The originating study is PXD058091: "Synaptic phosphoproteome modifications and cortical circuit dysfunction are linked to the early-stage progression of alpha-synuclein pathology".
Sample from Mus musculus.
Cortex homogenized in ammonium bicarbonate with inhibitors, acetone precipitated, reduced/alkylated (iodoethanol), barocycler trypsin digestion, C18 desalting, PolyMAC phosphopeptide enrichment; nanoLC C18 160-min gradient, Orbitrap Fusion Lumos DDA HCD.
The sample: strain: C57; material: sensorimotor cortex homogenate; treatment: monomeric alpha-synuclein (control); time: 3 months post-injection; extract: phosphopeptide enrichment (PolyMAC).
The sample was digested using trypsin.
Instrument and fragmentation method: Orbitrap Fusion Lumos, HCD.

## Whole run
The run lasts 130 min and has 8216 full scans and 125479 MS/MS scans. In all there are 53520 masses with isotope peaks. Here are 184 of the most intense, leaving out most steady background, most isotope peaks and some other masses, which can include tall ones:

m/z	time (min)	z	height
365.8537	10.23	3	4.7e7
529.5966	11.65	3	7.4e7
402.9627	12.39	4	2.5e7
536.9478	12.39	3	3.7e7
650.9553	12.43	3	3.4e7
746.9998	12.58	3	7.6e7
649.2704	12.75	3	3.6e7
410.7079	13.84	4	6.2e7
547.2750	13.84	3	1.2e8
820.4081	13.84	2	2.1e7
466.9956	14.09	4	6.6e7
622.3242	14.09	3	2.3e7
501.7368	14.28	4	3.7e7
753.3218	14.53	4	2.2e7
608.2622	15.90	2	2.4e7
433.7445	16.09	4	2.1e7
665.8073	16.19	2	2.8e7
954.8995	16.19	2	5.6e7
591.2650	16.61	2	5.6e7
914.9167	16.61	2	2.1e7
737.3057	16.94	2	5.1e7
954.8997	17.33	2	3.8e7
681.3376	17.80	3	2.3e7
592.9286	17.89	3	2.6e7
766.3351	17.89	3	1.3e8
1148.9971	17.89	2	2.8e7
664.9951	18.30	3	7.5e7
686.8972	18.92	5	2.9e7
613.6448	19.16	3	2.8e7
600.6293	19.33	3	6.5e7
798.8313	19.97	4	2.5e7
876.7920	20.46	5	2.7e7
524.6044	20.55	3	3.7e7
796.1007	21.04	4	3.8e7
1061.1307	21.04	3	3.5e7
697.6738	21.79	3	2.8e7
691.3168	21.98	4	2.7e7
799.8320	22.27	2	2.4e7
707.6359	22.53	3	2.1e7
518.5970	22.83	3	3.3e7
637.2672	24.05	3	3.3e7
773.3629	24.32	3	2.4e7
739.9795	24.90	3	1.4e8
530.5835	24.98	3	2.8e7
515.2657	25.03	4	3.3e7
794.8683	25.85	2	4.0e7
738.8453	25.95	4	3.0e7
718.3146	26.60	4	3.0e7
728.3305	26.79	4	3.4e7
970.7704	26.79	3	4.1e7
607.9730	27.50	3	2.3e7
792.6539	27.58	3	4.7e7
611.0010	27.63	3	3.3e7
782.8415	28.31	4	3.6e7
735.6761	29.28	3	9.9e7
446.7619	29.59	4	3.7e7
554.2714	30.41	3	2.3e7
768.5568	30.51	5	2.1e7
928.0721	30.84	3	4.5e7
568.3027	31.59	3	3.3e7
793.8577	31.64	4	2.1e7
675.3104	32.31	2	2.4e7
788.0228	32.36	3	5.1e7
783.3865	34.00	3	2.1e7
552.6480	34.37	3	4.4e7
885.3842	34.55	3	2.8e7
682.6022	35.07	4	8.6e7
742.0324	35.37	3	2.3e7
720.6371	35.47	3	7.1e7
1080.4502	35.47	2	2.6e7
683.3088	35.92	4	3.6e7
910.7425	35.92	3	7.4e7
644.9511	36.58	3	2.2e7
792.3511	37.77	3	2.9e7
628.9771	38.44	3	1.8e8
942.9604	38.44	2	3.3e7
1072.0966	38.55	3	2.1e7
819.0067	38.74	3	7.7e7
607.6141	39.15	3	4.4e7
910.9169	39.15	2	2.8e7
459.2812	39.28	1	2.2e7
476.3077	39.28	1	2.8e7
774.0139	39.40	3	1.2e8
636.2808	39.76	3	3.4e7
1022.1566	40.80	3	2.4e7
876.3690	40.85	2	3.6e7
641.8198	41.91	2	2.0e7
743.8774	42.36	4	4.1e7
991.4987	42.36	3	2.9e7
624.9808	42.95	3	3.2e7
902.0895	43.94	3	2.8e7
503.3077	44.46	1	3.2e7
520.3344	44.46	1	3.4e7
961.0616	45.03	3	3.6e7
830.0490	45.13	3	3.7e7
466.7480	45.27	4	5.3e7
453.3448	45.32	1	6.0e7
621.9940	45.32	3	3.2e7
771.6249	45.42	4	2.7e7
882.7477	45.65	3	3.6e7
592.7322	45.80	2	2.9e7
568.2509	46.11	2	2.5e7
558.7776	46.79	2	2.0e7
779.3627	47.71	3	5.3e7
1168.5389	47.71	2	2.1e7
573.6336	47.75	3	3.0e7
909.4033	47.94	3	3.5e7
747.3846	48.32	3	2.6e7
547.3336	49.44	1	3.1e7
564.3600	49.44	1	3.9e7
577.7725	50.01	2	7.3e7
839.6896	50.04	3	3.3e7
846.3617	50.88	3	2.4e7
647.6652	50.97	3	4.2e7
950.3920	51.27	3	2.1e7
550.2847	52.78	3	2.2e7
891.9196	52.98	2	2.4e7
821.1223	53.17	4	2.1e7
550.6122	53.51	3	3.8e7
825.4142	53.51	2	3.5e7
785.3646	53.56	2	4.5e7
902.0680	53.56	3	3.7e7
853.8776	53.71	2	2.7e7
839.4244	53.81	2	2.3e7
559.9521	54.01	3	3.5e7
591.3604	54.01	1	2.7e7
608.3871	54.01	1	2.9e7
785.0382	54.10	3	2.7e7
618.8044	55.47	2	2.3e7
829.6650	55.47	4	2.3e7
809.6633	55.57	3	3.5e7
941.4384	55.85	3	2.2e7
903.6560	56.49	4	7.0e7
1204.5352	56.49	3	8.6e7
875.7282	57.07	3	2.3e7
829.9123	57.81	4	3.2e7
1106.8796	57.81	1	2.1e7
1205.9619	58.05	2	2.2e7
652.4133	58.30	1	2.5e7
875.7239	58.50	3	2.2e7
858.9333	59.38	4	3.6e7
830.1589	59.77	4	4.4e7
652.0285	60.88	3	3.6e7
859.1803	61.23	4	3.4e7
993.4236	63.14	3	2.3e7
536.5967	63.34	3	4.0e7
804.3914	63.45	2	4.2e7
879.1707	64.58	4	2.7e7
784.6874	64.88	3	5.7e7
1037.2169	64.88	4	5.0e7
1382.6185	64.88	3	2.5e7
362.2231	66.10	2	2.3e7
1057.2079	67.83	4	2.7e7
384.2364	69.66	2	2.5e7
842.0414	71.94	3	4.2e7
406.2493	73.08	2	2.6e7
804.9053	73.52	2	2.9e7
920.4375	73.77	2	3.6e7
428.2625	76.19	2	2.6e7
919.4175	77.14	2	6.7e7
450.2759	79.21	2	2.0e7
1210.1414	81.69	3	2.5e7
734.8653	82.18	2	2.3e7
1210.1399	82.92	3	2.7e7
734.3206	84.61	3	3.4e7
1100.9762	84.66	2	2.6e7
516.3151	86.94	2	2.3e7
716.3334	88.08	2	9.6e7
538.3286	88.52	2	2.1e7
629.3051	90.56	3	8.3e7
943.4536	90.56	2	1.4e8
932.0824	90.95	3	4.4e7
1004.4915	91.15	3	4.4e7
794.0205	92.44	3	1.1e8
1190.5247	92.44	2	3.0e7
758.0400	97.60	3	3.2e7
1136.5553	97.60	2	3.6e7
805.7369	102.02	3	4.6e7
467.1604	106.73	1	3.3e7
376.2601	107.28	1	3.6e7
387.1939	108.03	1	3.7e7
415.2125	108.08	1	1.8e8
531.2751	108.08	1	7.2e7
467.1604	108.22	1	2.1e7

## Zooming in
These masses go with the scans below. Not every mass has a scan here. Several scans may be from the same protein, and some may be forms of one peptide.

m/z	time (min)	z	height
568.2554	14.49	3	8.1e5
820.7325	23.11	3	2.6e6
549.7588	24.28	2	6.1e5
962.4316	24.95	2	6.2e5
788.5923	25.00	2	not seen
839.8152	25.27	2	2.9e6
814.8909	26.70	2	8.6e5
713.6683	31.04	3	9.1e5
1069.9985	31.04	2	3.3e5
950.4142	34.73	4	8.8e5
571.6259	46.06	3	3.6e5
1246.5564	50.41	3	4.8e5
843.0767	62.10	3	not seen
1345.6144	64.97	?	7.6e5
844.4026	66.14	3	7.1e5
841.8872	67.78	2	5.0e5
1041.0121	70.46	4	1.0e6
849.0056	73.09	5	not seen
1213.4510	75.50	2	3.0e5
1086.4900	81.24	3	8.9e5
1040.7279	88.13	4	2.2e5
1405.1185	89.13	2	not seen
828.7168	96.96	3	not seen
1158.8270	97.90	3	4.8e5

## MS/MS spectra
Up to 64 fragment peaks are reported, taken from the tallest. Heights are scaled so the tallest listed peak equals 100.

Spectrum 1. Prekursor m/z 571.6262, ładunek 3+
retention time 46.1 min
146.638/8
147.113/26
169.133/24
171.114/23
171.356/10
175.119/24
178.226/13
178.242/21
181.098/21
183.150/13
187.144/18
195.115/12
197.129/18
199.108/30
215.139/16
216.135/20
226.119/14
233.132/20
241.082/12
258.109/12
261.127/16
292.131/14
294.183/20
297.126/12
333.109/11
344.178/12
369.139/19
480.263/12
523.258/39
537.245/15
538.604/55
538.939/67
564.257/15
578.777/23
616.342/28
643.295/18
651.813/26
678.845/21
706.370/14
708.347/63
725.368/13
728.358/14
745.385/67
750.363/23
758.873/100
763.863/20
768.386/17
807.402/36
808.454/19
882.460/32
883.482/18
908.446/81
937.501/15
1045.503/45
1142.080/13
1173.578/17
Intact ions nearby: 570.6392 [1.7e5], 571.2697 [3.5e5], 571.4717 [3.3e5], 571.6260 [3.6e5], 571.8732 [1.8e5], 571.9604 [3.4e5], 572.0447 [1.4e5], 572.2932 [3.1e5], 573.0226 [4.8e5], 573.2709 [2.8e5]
Proposed peptides:
1. VPTLEQHYEELQAR [99%]
Ions assigned: 758.873 -> y(12)^2, 908.446 -> y(7), 745.385 -> y(6), 538.939 -> y(13)^3 isotope, 708.347 -> y(11)^2, 538.604 -> y(13)^3, 1045.503 -> y(8), 523.258 -> y(8)^2, 807.402 -> y(13)^2, 199.108 -> PT internal, 616.342 -> y(5), 651.813 -> y(10)^2, 169.133 -> a(2), 175.119 -> y(1), 750.363 -> y(12)-17^2, 578.777 -> y(9)-17^2, 171.114 -> PT-28 internal, 181.098 -> PT-18 internal, 187.144 -> TL-28 internal, 643.295 -> y(10)-17^2, 197.129 -> b(2), 1173.578 -> y(9), 215.139 -> TL internal, 728.358 -> y(6)-17, 258.109 -> EQ internal

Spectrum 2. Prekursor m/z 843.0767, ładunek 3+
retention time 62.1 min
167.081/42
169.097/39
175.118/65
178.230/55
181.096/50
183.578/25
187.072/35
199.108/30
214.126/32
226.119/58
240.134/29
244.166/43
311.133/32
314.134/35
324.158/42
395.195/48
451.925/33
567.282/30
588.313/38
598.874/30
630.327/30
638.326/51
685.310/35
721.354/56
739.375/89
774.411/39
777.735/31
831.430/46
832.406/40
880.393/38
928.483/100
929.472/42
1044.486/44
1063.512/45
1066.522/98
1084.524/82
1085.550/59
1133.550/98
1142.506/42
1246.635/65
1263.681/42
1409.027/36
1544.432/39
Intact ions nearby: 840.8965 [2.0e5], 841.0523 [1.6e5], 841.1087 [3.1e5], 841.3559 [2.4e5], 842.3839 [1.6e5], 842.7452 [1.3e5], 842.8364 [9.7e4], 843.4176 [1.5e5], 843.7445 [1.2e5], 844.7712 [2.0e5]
Proposed peptides:
1. RGTPPETPPEALVSS(ph)PGSVVQADR [80%]
2. RGTPPETPPEALVS(ph)SPGSVVQADR [20%]
Ions assigned (first sequence): 928.483 -> y(9), 1133.550 -> b(11), 739.375 -> b(7), 1084.524 -> y(11)-98, 175.118 -> y(1), 1246.635 -> b(12), 721.354 -> b(7)-18, 638.326 -> b(6), 181.096 -> y(3)^2, 831.430 -> y(8), 324.158 -> PPE internal, 774.411 -> y(7), 588.313 -> y(5), 187.072 -> AD internal, 214.126 -> b(2), 567.282 -> b(11)^2, 199.108 -> TP internal

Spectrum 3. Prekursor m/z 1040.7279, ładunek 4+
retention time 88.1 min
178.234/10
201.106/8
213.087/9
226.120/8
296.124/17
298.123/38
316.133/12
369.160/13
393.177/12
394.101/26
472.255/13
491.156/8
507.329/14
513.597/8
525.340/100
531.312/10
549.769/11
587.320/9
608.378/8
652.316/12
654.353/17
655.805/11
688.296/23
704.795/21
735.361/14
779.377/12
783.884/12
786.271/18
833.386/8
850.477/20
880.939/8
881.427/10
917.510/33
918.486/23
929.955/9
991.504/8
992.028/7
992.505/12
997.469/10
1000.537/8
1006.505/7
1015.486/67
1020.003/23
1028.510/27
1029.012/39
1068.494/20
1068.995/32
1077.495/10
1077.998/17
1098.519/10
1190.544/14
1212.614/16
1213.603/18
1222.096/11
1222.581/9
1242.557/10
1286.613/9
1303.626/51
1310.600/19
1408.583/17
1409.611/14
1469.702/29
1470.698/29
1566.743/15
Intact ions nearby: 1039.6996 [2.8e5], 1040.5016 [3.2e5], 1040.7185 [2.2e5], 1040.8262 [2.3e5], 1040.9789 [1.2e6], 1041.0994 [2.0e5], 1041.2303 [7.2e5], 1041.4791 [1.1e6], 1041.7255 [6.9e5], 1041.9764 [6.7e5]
Proposed peptides:
1. IPQEPRPSPEGDPS(ph)PPPPPTPMSALVPDT(ph)PPDT(ph)PPALK [85%]
Ions assigned: 525.340 -> y(5), 1015.486 -> y(9), 1303.626 -> b(12), 1029.012 -> b(20)-98^2 isotope, 298.123 -> PMS-18 internal, 917.510 -> y(9)-98, 1068.995 -> b(20)-17^2, 1470.698 -> b(14)-98 isotope, 1469.702 -> b(14)-98, 1028.510 -> b(20)-98^2, 394.101 -> PDT(ph) internal, 704.795 -> y(12)^2, 1068.494 -> b(20)-18^2, 1310.600 -> y(12)-98, 1077.998 -> b(20)^2 isotope, 1408.583 -> y(12), 1566.743 -> b(15)-98, 735.361 -> b(14)-98^2, 783.884 -> b(15)-98^2, 316.133 -> PMS internal, 652.316 -> b(12)^2, 549.769 -> y(10)-98^2, 655.805 -> y(12)-98^2, 1098.519 -> y(10)-98, 997.469 -> y(9)-18, 1077.495 -> b(20)^2, 213.087 -> DP internal, 587.320 -> PPPPPT internal, 1286.613 -> b(12)-17, 226.120 -> PQ internal, 491.156 -> PDT(ph)P internal, 880.939 -> b(17)-98^2, 608.378 -> y(6)-98

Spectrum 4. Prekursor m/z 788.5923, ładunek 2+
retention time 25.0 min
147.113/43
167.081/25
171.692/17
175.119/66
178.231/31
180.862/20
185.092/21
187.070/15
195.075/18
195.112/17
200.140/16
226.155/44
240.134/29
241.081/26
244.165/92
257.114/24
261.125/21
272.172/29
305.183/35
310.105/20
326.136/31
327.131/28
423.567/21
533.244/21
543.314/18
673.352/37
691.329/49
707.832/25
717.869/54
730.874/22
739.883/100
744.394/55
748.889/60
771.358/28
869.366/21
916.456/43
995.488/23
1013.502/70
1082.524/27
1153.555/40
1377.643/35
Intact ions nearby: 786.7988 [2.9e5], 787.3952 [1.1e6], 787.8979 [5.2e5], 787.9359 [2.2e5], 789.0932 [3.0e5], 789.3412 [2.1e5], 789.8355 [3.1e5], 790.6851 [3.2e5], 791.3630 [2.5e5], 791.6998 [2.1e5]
Proposed peptides: unknown

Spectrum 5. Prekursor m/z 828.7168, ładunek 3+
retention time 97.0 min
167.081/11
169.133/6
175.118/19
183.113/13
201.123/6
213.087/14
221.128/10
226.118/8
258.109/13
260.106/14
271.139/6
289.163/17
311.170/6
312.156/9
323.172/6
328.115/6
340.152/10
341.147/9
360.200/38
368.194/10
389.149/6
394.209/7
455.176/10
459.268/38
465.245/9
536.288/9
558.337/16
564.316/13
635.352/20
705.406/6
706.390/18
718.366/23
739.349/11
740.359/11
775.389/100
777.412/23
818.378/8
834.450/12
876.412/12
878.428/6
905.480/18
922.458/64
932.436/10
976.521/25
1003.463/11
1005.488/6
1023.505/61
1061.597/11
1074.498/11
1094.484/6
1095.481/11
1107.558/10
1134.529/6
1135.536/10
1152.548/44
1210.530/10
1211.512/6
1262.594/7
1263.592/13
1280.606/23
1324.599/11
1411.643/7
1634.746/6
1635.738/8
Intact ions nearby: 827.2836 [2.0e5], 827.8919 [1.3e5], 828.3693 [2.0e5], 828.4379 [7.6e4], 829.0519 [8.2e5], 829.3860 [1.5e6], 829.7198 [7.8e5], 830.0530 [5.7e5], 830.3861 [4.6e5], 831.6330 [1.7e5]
Proposed peptides:
1. GPAPSPMPQSRSSEAAHGAT(ph)LPTR with an M+1 precursor [50%]
2. GPAPSPMPQSRSSEAAHGATLPT(ph)R with an M+1 precursor [35%]
Ions assigned (first sequence): 976.521 -> y(10)-98, 1280.606 -> b(13), 718.366 -> y(14)-98^2, 175.118 -> y(1), 905.480 -> y(9)-98, 1263.592 -> b(13)-17, 834.450 -> y(8)-98, 1003.463 -> y(9), 1095.481 -> b(22)-18^2, 1074.498 -> y(10), 932.436 -> y(8), 226.118 -> b(3), 1262.594 -> b(13)-18, 323.172 -> b(4)

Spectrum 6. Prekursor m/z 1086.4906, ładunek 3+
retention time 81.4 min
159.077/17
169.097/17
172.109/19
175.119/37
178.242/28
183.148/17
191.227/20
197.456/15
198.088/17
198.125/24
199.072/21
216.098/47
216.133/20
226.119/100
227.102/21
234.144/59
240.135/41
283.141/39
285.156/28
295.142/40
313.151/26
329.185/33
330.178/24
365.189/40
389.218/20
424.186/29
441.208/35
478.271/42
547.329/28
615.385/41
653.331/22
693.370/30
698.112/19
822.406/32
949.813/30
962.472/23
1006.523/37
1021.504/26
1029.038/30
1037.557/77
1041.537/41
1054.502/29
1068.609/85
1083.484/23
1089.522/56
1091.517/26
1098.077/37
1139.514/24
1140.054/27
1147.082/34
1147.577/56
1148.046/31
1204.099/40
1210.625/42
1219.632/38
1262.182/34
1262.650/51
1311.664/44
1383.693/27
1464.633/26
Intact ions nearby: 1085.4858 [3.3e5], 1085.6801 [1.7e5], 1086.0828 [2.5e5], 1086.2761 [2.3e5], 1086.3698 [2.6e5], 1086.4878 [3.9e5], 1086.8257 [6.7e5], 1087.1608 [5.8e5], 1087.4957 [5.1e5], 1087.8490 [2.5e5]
Proposed peptides:
1. SAGPQSQLLASVIAEKS(ph)RS(ph)PS(ph)TESQLMSK [30%]
2. SAGPQSQLLAS(ph)VIAEKSRS(ph)PS(ph)TESQLMSK [15%]
3. SAGPQSQLLASVIAEKS(ph)RS(ph)PST(ph)ESQLMSK [15%]
4. SAGPQSQLLAS(ph)VIAEKSRS(ph)PST(ph)ESQLMSK [10%]
Ions assigned (first sequence): 226.119 -> AGP internal, 234.144 -> y(2), 1089.522 -> y(10)-98, 216.098 -> b(3), 478.271 -> y(4), 365.189 -> y(3), 295.142 -> b(4)-18, 283.141 -> GPQ internal, 441.208 -> b(5), 329.185 -> SQL internal, 822.406 -> y(7), 693.370 -> y(6), 424.186 -> b(5)-17, 285.156 -> a(4), 1464.633 -> y(25)-17^2, 313.151 -> b(4), 1139.514 -> y(20)-98^2, 216.133 -> y(2)-18, 198.088 -> b(3)-18, 159.077 -> b(2)

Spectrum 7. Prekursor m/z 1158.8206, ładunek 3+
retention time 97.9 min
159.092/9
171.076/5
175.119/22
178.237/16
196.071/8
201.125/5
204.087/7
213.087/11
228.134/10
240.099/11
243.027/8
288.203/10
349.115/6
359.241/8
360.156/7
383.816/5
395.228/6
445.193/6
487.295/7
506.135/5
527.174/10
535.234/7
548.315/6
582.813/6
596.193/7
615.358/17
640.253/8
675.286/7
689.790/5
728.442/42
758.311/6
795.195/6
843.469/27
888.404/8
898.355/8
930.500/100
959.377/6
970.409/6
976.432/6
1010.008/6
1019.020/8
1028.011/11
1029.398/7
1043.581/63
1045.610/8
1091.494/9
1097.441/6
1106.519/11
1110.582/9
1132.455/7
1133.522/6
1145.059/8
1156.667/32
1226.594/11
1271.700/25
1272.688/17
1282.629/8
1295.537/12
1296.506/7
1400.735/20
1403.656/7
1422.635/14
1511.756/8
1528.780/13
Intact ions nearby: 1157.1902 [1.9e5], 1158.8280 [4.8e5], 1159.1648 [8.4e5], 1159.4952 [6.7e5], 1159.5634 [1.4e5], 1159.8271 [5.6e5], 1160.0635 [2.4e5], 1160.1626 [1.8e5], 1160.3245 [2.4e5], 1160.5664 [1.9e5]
Proposed peptides:
1. TS(ph)SGS(ph)DTDIYSFHSATEQEDLLSDIQQAIR [15%]
2. TS(ph)S(ph)GSDTDIYSFHSATEQEDLLSDIQQAIR [15%]
3. TS(ph)SGSDT(ph)DIYSFHSATEQEDLLSDIQQAIR [5%]
4. TSS(ph)GS(ph)DTDIYSFHSATEQEDLLSDIQQAIR [5%]
Ions assigned (first sequence): 930.500 -> y(8), 1043.581 -> y(9), 728.442 -> y(6), 1156.667 -> y(10), 843.469 -> y(7), 1271.700 -> y(11), 175.119 -> y(1), 1400.735 -> y(12), 615.358 -> y(5), 1528.780 -> y(13), 288.203 -> y(2), 359.241 -> y(3), 1511.756 -> y(13)-17, 1282.629 -> y(22)^2, 535.234 -> YSFH internal, 487.295 -> y(4), 445.193 -> DTDI internal, 201.125 -> LS internal, 171.076 -> b(2)-98

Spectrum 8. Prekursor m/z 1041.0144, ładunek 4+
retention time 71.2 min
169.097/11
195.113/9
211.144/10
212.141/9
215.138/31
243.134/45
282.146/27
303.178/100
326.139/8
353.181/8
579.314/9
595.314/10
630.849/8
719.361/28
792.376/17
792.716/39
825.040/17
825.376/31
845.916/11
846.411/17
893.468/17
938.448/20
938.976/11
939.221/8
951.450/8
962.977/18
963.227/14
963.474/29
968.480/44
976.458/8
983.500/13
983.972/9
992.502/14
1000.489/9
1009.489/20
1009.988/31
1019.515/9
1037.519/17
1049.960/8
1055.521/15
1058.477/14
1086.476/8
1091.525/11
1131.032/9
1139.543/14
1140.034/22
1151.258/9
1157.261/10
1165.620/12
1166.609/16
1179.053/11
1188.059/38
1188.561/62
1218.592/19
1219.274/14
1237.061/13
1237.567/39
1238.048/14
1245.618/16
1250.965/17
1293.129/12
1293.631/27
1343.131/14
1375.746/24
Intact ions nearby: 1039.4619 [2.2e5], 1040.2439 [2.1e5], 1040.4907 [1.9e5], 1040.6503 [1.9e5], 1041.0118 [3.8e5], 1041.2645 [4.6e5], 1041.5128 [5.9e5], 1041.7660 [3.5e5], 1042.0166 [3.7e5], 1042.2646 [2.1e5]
Proposed peptides:
1. LEAPPSPSLGSGLGSKPLPPYPTEPSS(ph)PERSPPSPATDQR [55%]
2. LEAPPSPSLGSGLGSKPLPPYPTEPS(ph)SPERSPPSPATDQR [30%]
Ions assigned (first sequence): 303.178 -> y(2), 1188.561 -> y(22)-98^2 isotope, 243.134 -> b(2), 968.480 -> y(9), 1188.059 -> y(22)-98^2, 1009.988 -> y(19)-98^2 isotope, 215.138 -> a(2), 825.376 -> y(22)^3 isotope, 719.361 -> y(13)^2, 282.146 -> PPS internal, 1293.631 -> y(24)-98^2 isotope, 1009.489 -> y(19)-98^2, 1218.592 -> y(35)^3, 1037.519 -> y(10)-18, 825.040 -> y(22)^3, 846.411 -> y(16)-98^2 isotope, 1055.521 -> y(10), 1139.543 -> y(21)-98^2, 1058.477 -> y(19)^2, 1237.061 -> y(22)^2, 1293.129 -> y(24)-98^2, 845.916 -> y(16)-98^2, 595.314 -> b(6), 579.314 -> PPSPSL internal, 353.181 -> APPS internal, 951.450 -> y(9)-17, 1049.960 -> y(19)-17^2

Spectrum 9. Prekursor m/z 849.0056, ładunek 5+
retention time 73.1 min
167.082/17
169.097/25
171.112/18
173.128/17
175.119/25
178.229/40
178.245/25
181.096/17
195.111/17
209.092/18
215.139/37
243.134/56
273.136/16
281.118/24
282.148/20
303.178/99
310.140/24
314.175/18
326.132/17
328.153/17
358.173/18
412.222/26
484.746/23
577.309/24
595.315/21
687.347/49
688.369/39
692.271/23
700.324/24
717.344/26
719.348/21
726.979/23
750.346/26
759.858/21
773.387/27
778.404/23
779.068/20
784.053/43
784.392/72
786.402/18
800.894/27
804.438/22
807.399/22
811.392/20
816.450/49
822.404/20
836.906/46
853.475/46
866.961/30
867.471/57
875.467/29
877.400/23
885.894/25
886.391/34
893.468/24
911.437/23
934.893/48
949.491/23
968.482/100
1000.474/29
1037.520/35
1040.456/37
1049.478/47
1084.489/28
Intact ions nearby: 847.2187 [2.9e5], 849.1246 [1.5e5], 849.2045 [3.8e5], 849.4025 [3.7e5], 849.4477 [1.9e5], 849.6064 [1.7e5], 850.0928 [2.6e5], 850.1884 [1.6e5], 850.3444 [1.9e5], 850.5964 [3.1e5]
Proposed peptides:
1. LEAPPSPSLGSGLGSKPLPPYPTEPSS(ph)PERS(ph)PPSPATDQR [45%]
2. LEAPPSPSLGSGLGSKPLPPYPTEPS(ph)S(ph)PERSPPSPATDQR [30%]
3. LEAPPSPSLGSGLGSKPLPPYPTEPS(ph)SPERS(ph)PPSPATDQR [10%]
Ions assigned (first sequence): 968.482 -> y(9), 303.178 -> y(2), 243.134 -> b(2), 687.347 -> y(6), 934.893 -> y(16)^2, 1049.478 -> y(19)-98^2, 215.139 -> a(2), 1037.520 -> y(10)-98, 886.391 -> y(16)-98^2 isotope, 750.346 -> y(13)-18^2, 885.894 -> y(16)-98^2, 175.119 -> y(1), 310.140 -> PTE-18 internal, 577.309 -> b(6)-18, 484.746 -> y(9)^2, 949.491 -> b(10), 595.315 -> b(6), 282.148 -> PPS internal, 314.175 -> b(3), 328.153 -> PTE internal

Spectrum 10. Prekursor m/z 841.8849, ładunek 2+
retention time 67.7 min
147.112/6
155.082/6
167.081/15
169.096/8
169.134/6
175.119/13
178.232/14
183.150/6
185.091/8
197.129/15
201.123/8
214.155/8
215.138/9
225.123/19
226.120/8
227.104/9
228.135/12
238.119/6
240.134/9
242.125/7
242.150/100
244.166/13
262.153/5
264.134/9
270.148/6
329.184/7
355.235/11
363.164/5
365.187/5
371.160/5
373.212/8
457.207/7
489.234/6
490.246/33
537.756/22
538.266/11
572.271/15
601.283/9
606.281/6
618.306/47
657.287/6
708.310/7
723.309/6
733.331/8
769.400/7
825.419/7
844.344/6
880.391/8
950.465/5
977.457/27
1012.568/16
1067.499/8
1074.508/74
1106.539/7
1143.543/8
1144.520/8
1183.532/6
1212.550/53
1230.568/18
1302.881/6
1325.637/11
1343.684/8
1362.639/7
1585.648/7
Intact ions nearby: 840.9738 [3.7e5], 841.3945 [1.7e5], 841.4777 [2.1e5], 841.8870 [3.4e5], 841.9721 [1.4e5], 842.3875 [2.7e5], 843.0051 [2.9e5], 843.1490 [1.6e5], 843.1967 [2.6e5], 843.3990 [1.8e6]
Proposed peptides:
1. LQISS(ph)PPFDQPMSR [95%]
Ions assigned: 242.150 -> b(2), 1074.508 -> y(9), 618.306 -> y(5), 490.246 -> y(4), 977.457 -> y(8), 537.756 -> y(9)^2, 225.123 -> b(2)-17, 1230.568 -> y(11)-98, 572.271 -> y(10)-98^2, 175.119 -> y(1), 355.235 -> b(3), 601.283 -> y(5)-17, 201.123 -> IS internal, 1143.543 -> y(10)-98, 226.120 -> QP internal, 214.155 -> a(2), 880.391 -> y(7), 733.331 -> y(6), 457.207 -> PPFD internal, 329.184 -> QIS internal, 489.234 -> y(8)^2, 262.153 -> y(2)

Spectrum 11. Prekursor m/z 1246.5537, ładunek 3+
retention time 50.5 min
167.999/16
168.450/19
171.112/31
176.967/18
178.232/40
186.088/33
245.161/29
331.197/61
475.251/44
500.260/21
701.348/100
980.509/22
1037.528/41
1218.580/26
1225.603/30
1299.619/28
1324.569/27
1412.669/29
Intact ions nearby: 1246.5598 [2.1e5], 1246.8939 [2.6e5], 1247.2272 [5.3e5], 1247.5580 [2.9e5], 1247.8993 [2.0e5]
Proposed peptides:
1. GLGQMTTNADTDGDSYKDKTESVTSGPLS(ph)PEGSPSK [60%]
Ions assigned: 701.348 -> y(7), 331.197 -> y(3), 475.251 -> y(5), 1037.528 -> y(11)-98, 186.088 -> GQ internal, 171.112 -> b(2), 1225.603 -> y(13)-98, 1324.569 -> y(25)^2, 980.509 -> y(10)-98

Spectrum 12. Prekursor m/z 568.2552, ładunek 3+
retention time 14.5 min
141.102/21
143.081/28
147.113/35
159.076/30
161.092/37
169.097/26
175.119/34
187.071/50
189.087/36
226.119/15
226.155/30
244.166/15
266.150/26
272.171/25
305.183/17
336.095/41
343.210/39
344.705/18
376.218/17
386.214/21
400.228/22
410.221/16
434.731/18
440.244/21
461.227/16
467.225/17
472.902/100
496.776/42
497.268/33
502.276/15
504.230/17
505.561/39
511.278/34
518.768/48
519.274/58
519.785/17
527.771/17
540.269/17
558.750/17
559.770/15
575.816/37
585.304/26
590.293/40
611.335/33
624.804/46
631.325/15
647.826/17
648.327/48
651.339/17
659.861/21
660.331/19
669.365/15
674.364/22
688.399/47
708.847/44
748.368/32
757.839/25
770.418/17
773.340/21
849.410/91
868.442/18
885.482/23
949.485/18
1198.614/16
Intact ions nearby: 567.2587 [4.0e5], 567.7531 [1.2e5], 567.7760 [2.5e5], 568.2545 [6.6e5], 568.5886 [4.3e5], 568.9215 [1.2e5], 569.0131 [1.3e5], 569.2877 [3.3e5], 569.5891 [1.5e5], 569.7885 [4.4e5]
Proposed peptides:
1. STPAS(ph)PVQS(ph)PSKAGTK [99%]
Ions assigned: 688.399 -> y(7), 624.804 -> y(12)-98^2, 708.847 -> y(14)-98^2, 336.095 -> PAS(ph) internal, 590.293 -> y(11)^2, 505.561 -> y(14)^3, 161.092 -> a(2), 189.087 -> b(2), 147.113 -> y(1), 757.839 -> y(14)^2, 885.482 -> y(9)-98, 660.331 -> y(13)-98^2, 344.705 -> y(7)^2, 305.183 -> y(3), 376.218 -> y(4)

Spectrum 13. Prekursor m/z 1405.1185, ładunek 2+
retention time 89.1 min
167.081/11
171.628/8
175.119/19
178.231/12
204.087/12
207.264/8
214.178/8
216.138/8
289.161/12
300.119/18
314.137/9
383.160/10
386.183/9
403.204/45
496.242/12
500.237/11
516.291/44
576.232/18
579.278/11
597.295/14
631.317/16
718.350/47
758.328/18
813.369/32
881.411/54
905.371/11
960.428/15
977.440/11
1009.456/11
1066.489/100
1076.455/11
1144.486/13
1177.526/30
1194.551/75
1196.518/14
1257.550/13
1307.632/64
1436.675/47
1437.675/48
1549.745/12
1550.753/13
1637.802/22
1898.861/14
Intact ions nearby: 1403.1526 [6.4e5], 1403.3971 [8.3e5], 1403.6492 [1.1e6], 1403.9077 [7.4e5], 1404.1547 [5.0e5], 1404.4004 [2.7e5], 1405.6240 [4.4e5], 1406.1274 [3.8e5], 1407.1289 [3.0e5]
Proposed peptides:
1. (ac)-SSTLS(ph)PTDFDSLEIQGQYSDINNR [60%]
2. (ac)-SST(ph)LSPTDFDSLEIQGQYSDINNR [20%]
3. (ac)-S(ph)STLSPTDFDSLEIQGQYSDINNR [10%]
4. (ac)-SS(ph)TLSPTDFDSLEIQGQYSDINNR [10%]
Ions assigned (first sequence): 1066.489 -> y(9), 1194.551 -> y(10), 1307.632 -> y(11), 881.411 -> y(7), 1437.675 -> y(12) isotope, 718.350 -> y(6), 1436.675 -> y(12), 403.204 -> y(3), 516.291 -> y(4), 813.369 -> b(8)-98, 1177.526 -> y(10)-17, 175.119 -> y(1), 576.232 -> PTDFD internal, 300.119 -> b(3)-18, 631.317 -> y(5), 960.428 -> b(9)-98, 1550.753 -> y(13) isotope, 1549.745 -> y(13), 289.161 -> y(2), 500.237 -> b(5)-98, 314.137 -> PTD internal

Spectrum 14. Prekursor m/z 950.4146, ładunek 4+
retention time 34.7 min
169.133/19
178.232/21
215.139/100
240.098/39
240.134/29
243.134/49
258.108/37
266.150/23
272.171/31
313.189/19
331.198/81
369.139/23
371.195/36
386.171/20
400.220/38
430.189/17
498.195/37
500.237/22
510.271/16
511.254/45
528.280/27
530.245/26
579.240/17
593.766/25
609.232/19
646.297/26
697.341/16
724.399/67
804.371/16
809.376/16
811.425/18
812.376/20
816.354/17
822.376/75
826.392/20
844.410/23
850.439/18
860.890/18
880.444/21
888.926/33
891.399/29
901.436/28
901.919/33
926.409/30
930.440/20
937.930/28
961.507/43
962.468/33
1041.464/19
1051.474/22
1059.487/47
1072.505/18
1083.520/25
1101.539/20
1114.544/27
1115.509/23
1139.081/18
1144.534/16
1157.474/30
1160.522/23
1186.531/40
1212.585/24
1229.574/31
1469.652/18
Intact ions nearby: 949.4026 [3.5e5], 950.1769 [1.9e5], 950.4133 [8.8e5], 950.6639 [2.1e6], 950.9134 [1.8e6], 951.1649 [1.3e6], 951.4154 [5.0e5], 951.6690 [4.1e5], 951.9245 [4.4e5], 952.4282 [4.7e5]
Proposed peptides:
1. LEQEQEGEKDIATEKPGS(ph)PVKST(ph)PAS(ph)PVQS(ph)PSK [30%]
2. LEQEQEGEKDIATEKPGS(ph)PVKS(ph)TPAS(ph)PVQS(ph)PSK [25%]
3. LEQEQEGEKDIAT(ph)EKPGSPVKST(ph)PAS(ph)PVQS(ph)PSK [5%]
4. LEQEQEGEKDIAT(ph)EKPGS(ph)PVKSTPAS(ph)PVQS(ph)PSK [5%]
Ions assigned (first sequence): 215.139 -> a(2), 331.198 -> y(3), 822.376 -> y(7), 724.399 -> y(7)-98, 243.134 -> b(2), 1059.487 -> y(10)-98, 1186.531 -> b(10), 240.098 -> EQ-18 internal, 400.220 -> y(4)-98, 498.195 -> y(4), 258.108 -> EQ internal, 371.195 -> b(3), 1157.474 -> y(10), 891.399 -> y(8)-98, 528.280 -> y(5)-98, 646.297 -> PGS(ph)PVK internal, 530.245 -> y(10)-98^2, 593.766 -> b(10)^2, 500.237 -> b(4), 386.171 -> QEQ internal, 826.392 -> y(15)-98^2, 609.232 -> y(5)-17, 313.189 -> y(3)-18, 579.240 -> y(10)^2, 804.371 -> y(7)-18

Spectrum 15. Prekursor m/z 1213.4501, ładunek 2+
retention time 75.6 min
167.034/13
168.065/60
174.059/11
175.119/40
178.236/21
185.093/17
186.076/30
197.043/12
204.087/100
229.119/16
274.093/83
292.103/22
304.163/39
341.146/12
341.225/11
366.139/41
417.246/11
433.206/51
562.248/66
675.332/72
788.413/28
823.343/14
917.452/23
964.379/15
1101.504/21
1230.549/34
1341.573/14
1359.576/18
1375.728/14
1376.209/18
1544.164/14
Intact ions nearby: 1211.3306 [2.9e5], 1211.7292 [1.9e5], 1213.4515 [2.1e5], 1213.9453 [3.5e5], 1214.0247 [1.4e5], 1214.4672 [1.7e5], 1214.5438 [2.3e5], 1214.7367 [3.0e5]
Proposed peptides:
1. (ac)-MLDPS(ph)SSEEES(ph)DEILEEER [45%]
2. (ac)-MLDPSS(ph)SEEES(ph)DEILEEER [25%]
3. (ac)-MLDPSSS(ph)EEES(ph)DEILEEER [25%]
Ions assigned (first sequence): 675.332 -> y(5), 562.248 -> y(4), 433.206 -> y(3), 175.119 -> y(1), 304.163 -> y(2), 1230.549 -> y(10)-98, 788.413 -> y(6), 917.452 -> y(7), 1101.504 -> y(9)-98, 229.119 -> LD internal, 174.059 -> b(1)

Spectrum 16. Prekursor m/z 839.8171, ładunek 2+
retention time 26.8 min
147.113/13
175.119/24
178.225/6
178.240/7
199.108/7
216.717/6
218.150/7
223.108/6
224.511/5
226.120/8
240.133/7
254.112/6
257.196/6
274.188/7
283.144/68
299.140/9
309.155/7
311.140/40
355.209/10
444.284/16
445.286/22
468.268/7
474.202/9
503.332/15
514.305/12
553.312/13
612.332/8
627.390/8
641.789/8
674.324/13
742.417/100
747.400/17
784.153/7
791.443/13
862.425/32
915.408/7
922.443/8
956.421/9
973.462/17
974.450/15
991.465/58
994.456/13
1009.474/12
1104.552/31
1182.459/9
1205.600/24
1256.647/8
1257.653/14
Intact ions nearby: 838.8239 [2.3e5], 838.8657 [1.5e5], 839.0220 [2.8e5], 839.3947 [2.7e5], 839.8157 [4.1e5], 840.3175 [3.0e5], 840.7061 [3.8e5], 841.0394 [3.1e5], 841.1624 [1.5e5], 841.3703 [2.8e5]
Proposed peptides:
1. FYYSSGSS(ph)S(ph)PTHAK [25%]
2. FYYSSGS(ph)SS(ph)PTHAK [15%]
3. FYYSS(ph)GSSS(ph)PTHAK [15%]
4. FYYS(ph)SGSSS(ph)PTHAK [10%]
Ions assigned (first sequence): 283.144 -> a(2), 311.140 -> b(2), 147.113 -> y(1), 553.312 -> y(5), 355.209 -> y(3), 474.202 -> b(3), 218.150 -> y(2)

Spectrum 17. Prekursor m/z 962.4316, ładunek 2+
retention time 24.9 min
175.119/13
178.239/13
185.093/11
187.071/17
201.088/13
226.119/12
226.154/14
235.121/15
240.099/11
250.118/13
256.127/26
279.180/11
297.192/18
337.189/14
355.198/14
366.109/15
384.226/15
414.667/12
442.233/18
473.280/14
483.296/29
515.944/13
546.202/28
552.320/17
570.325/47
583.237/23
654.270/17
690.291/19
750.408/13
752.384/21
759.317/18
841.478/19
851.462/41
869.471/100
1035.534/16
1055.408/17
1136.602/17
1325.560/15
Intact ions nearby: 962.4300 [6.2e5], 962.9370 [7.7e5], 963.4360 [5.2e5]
Proposed peptides:
1. KPASVSPTTPTS(ph)PTEGEAS [70%]
2. KPASVSPTTPT(ph)SPTEGEAS [10%]
3. KPASVSPTTPTSPTEGEAS(ph) [5%]
Ions assigned (first sequence): 869.471 -> b(9), 570.325 -> b(6), 851.462 -> b(9)-18, 483.296 -> b(5), 690.291 -> y(7), 841.478 -> a(9), 442.233 -> PASVS internal, 759.317 -> y(8)-98, 297.192 -> b(3), 1136.602 -> b(12)-98, 552.320 -> b(6)-18, 1055.408 -> y(10), 187.071 -> EG internal, 384.226 -> b(4), 355.198 -> PASV internal, 226.154 -> b(2), 750.408 -> b(8)-18, 201.088 -> EA internal, 185.093 -> SP internal, 279.180 -> b(3)-18

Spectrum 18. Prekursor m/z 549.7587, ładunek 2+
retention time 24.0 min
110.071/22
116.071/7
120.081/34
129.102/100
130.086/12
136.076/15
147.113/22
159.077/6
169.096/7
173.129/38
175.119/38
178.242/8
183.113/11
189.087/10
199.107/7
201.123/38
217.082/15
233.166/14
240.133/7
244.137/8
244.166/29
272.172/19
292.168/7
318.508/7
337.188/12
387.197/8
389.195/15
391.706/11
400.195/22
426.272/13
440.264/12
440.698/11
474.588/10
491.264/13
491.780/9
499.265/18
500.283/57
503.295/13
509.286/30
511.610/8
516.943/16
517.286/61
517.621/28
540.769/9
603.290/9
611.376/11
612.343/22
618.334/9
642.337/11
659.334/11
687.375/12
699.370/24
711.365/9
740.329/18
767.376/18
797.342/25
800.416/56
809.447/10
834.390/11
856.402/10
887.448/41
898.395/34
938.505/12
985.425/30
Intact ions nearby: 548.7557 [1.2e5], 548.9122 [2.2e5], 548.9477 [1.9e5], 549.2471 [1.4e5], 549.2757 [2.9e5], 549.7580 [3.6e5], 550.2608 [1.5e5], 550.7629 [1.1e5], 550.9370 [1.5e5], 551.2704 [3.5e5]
Proposed peptides:
1. LSTGSELS(ph)PK [98%]
Ions assigned: 129.102 -> y(1)-18, 800.416 -> y(8)-98, 887.448 -> y(9)-98, 173.129 -> a(2), 201.123 -> b(2), 898.395 -> y(8), 985.425 -> y(9), 244.166 -> y(2), 797.342 -> y(7), 699.370 -> y(7)-98, 147.113 -> y(1), 740.329 -> y(6), 426.272 -> y(4)-98, 130.086 -> y(1)-17, 183.113 -> b(2)-18, 440.698 -> y(8)-18^2, 642.337 -> y(6)-98

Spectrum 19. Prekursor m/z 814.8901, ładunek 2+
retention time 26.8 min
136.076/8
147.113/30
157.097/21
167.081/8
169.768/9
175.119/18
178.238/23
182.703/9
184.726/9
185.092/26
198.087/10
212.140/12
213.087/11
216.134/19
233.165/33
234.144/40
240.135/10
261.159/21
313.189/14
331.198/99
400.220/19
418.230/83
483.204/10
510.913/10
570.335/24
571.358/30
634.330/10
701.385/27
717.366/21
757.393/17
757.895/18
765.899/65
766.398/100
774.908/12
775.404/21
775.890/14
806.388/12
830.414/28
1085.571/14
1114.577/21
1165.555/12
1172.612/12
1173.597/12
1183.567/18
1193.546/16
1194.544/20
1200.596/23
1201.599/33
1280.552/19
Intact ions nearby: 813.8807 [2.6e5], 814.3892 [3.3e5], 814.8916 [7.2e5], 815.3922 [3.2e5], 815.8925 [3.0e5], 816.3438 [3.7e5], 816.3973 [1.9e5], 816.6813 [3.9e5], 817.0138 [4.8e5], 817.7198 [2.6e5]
Proposed peptides:
1. FLEQSRS(ph)PSVSPSK [75%]
2. FLEQS(ph)RSPSVSPSK [15%]
Ions assigned (first sequence): 766.398 -> precursor-98^2 isotope, 331.198 -> y(3), 418.230 -> y(4), 765.899 -> precursor-98^2, 234.144 -> y(2), 233.165 -> a(2), 1201.599 -> b(11)-98 isotope, 147.113 -> y(1), 830.414 -> b(7)-98, 701.385 -> y(7), 185.092 -> PS internal, 1200.596 -> b(11)-98, 261.159 -> b(2), 157.097 -> PS-28 internal, 1194.544 -> b(10)-18 isotope, 216.134 -> y(2)-18, 400.220 -> y(4)-18, 1280.552 -> b(11)-18, 1193.546 -> b(10)-18, 313.189 -> y(3)-18, 167.081 -> PS-18 internal

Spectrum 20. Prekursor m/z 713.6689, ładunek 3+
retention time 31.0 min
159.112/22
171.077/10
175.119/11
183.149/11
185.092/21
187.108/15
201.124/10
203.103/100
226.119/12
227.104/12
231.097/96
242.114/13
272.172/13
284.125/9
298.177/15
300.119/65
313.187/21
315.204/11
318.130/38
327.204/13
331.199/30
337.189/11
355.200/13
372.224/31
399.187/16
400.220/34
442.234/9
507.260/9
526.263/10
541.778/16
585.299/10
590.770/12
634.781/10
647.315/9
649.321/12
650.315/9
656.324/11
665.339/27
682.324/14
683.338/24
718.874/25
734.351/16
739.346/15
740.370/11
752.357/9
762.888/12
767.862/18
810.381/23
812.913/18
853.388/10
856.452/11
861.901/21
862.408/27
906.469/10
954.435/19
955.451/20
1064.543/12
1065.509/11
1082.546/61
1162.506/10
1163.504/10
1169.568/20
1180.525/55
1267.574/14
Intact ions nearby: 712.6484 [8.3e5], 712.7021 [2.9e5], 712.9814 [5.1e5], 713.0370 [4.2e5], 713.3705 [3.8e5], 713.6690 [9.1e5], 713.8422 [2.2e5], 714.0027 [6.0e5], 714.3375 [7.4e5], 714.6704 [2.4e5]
Proposed peptides:
1. TESVTSGPLSPEGSPSKS(ph)PSK [85%]
2. TESVTSGPLSPEGSPSKSPS(ph)K [10%]
Ions assigned (first sequence): 203.103 -> a(2), 231.097 -> b(2), 300.119 -> b(3)-18, 1082.546 -> y(11)-98, 1180.525 -> y(11), 318.130 -> b(3), 400.220 -> y(4)-98, 331.199 -> y(3), 862.408 -> y(17)^2 isotope, 718.874 -> y(15)-98^2, 810.381 -> y(7), 159.112 -> SV-28 internal, 313.187 -> y(3)-18, 185.092 -> SP internal, 861.901 -> y(17)^2, 1169.568 -> y(12)-98, 954.435 -> y(9), 812.913 -> y(17)-98^2, 767.862 -> y(15)^2, 399.187 -> b(4)-18, 541.778 -> y(11)-98^2, 298.177 -> PLS internal, 187.108 -> SV internal, 739.346 -> y(14)^2, 1267.574 -> y(12), 682.324 -> y(13)-17^2, 242.114 -> SGP internal, 355.200 -> SGPL internal, 227.104 -> PE internal, 590.770 -> y(11)^2, 856.452 -> y(9)-98, 1163.504 -> y(11)-17, 585.299 -> y(12)-98^2, 1162.506 -> y(11)-18, 201.124 -> VT internal, 853.388 -> y(17)-17^2, 284.125 -> PEG internal

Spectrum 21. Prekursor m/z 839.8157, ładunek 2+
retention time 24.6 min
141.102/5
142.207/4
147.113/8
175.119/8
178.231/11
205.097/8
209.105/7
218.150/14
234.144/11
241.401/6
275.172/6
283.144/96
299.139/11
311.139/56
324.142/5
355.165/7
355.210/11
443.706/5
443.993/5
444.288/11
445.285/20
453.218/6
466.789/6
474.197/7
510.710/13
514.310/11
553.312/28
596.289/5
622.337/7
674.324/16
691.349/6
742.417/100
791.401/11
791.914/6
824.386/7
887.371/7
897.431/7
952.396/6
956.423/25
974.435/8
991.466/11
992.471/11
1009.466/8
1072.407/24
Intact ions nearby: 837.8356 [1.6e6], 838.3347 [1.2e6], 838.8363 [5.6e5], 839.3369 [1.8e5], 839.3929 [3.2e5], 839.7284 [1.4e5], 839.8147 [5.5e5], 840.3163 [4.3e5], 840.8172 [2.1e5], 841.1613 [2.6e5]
Proposed peptides:
1. FYYSS(ph)GSSS(ph)PTHAK [45%]
2. FYYSSGSS(ph)S(ph)PTHAK [25%]
3. FYYSSGS(ph)SS(ph)PTHAK [20%]
Ions assigned (first sequence): 283.144 -> a(2), 311.139 -> b(2), 553.312 -> y(5), 218.150 -> y(2), 510.710 -> y(10)-98^2, 355.210 -> y(3), 147.113 -> y(1), 474.197 -> b(3), 622.337 -> y(6)-98

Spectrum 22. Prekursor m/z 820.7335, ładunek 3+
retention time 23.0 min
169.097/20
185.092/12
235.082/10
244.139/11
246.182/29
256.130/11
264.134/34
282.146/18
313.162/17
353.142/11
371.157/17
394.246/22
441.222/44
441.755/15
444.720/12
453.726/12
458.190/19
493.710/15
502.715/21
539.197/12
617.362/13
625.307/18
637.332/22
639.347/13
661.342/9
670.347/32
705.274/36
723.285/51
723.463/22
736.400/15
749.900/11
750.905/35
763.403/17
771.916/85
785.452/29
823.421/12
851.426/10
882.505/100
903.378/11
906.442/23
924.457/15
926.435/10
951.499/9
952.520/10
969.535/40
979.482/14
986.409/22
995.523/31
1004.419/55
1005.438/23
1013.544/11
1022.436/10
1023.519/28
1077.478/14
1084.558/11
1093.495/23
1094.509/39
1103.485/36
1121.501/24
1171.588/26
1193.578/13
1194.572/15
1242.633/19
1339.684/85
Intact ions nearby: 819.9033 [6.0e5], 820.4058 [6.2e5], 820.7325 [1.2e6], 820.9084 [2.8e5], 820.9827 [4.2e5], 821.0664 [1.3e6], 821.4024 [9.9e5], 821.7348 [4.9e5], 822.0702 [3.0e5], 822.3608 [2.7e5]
Proposed peptides:
1. RSS(ph)QPSPTTVPASDSPPAKQDVK [80%]
2. RS(ph)SQPSPTTVPASDSPPAKQDVK [15%]
Ions assigned (first sequence): 882.505 -> y(8), 1339.684 -> y(13), 1004.419 -> b(9)-18, 723.285 -> b(6), 441.222 -> b(4)-98, 969.535 -> y(9), 1103.485 -> b(10)-18, 705.274 -> b(6)-18, 264.134 -> PSP-18 internal, 670.347 -> y(13)^2, 785.452 -> y(7), 246.182 -> y(2), 1023.519 -> b(10)-98, 1171.588 -> y(11), 1121.501 -> b(10), 637.332 -> PPAKQD internal, 394.246 -> PPAK internal, 502.715 -> b(9)-18^2, 169.097 -> PA internal, 458.190 -> PASDS internal, 1242.633 -> y(12), 282.146 -> PSP internal, 625.307 -> b(6)-98, 371.157 -> PASD internal, 313.162 -> b(3)-98, 441.755 -> y(8)^2, 924.457 -> b(9)-98, 639.347 -> PAKQDV internal, 617.362 -> y(5), 185.092 -> PS internal, 539.197 -> b(4), 1084.558 -> y(10), 244.139 -> b(2), 903.378 -> b(8)-18, 353.142 -> b(6)-18^2, 256.130 -> PAS internal, 952.520 -> y(9)-17, 1022.436 -> b(9), 661.342 -> y(13)-18^2

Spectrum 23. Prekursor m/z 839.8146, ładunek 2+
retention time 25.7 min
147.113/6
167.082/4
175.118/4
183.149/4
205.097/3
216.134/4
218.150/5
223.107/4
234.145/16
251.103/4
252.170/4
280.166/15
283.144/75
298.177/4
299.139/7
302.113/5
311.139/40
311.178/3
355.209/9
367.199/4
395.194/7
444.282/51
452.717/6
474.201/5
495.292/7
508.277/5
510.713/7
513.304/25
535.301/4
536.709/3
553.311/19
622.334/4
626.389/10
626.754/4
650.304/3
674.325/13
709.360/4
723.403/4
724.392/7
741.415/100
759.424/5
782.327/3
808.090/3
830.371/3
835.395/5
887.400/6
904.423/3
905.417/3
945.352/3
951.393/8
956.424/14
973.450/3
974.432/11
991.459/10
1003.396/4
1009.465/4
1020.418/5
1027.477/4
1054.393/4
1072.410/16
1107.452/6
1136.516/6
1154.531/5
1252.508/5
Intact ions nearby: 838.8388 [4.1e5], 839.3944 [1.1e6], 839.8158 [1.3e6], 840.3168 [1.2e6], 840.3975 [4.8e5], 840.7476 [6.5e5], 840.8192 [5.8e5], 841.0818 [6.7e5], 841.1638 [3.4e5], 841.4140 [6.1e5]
Proposed peptides:
1. FYYSS(ph)GSSS(ph)PTHAK [80%]
2. FYYSS(ph)GSS(ph)SPTHAK [5%]
Ions assigned (first sequence): 283.144 -> a(2), 311.139 -> b(2), 553.311 -> y(5), 355.209 -> y(3), 951.393 -> y(9), 510.713 -> y(10)-98^2, 1107.452 -> y(11)-98, 147.113 -> y(1), 218.150 -> y(2), 1020.418 -> y(10)-98, 474.201 -> b(3), 535.301 -> y(5)-18, 622.334 -> y(6)-98, 709.360 -> y(7)-98

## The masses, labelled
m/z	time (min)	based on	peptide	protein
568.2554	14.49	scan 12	STPAS(ph)PVQS(ph)PSKAGTK	Add2
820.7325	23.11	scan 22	RSS(ph)QPSPTTVPASDSPPAKQDVK (site uncertain)	Map7d1
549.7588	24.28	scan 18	LSTGSELS(ph)PK	Map7d1
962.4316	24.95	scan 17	KPASVSPTTPTS(ph)PTEGEAS (site uncertain)	Dync1li1
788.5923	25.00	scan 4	not assigned	-
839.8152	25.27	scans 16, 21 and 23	FYYSS(ph)GSSS(ph)PTHAK (site uncertain)	Cldn11
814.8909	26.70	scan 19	FLEQSRS(ph)PSVSPSK (site uncertain)	Vps50
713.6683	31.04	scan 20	TESVTSGPLSPEGSPSKS(ph)PSK (site uncertain)	Add2
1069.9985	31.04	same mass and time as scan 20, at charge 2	TESVTSGPLSPEGSPSKS(ph)PSK (site uncertain)	Add2
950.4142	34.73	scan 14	LEQEQEGEKDIATEKPGS(ph)PVKST(ph)PAS(ph)PVQS(ph)PSK (only a guess)	Add2, if the peptide is right
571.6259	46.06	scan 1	VPTLEQHYEELQAR	Sptbn2
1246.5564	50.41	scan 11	GLGQMTTNADTDGDSYKDKTESVTSGPLS(ph)PEGSPSK (uncertain)	Add2, if the peptide is right
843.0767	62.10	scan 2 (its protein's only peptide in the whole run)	RGTPPETPPEALVSS(ph)PGSVVQADR (site uncertain)	Rusc1 (rests on one peptide)
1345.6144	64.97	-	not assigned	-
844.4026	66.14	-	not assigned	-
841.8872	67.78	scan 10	LQISS(ph)PPFDQPMSR	Cdk17
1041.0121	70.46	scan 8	LEAPPSPSLGSGLGSKPLPPYPTEPSS(ph)PERSPPSPATDQR (site uncertain)	Carmil2
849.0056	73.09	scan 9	LEAPPSPSLGSGLGSKPLPPYPTEPSS(ph)PERS(ph)PPSPATDQR (site uncertain)	Carmil2
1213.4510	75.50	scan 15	(ac)-MLDPS(ph)SSEEES(ph)DEILEEER (site uncertain)	Cadps
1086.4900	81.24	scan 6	SAGPQSQLLASVIAEKS(ph)RS(ph)PS(ph)TESQLMSK (only a guess)	Add2, if the peptide is right
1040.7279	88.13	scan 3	IPQEPRPSPEGDPS(ph)PPPPPTPMSALVPDT(ph)PPDT(ph)PPALK	Map7d1
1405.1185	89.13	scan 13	(ac)-SSTLS(ph)PTDFDSLEIQGQYSDINNR (site uncertain)	Sptbn2
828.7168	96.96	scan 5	GPAPSPMPQSRSSEAAHGAT(ph)LPTR with an M+1 precursor (site uncertain)	Sptbn2
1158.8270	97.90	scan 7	TS(ph)SGS(ph)DTDIYSFHSATEQEDLLSDIQQAIR (only a guess)	Fmn2, if the peptide is right

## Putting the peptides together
- Scans 1, 5 and 13: 3 peptides of Spectrin beta chain (Sptbn2, Q68FG2). These scans cover residues 2-25, 827-840 and 2188-2211 of its 2388 residues.
- Scans 3, 18 and 22: 3 peptides of MAP7 domain-containing protein 1 (Map7d1, A2AJI0). These scans cover residues 21-58, 113-135 and 453-462 of its 846 residues.
- Scans 12 and 20: 2 peptides of Beta-adducin (Add2, Q9QYB8). These scans cover residues 598-613 and 683-703 of its 725 residues. Scans 6, 11 and 14 may belong here too.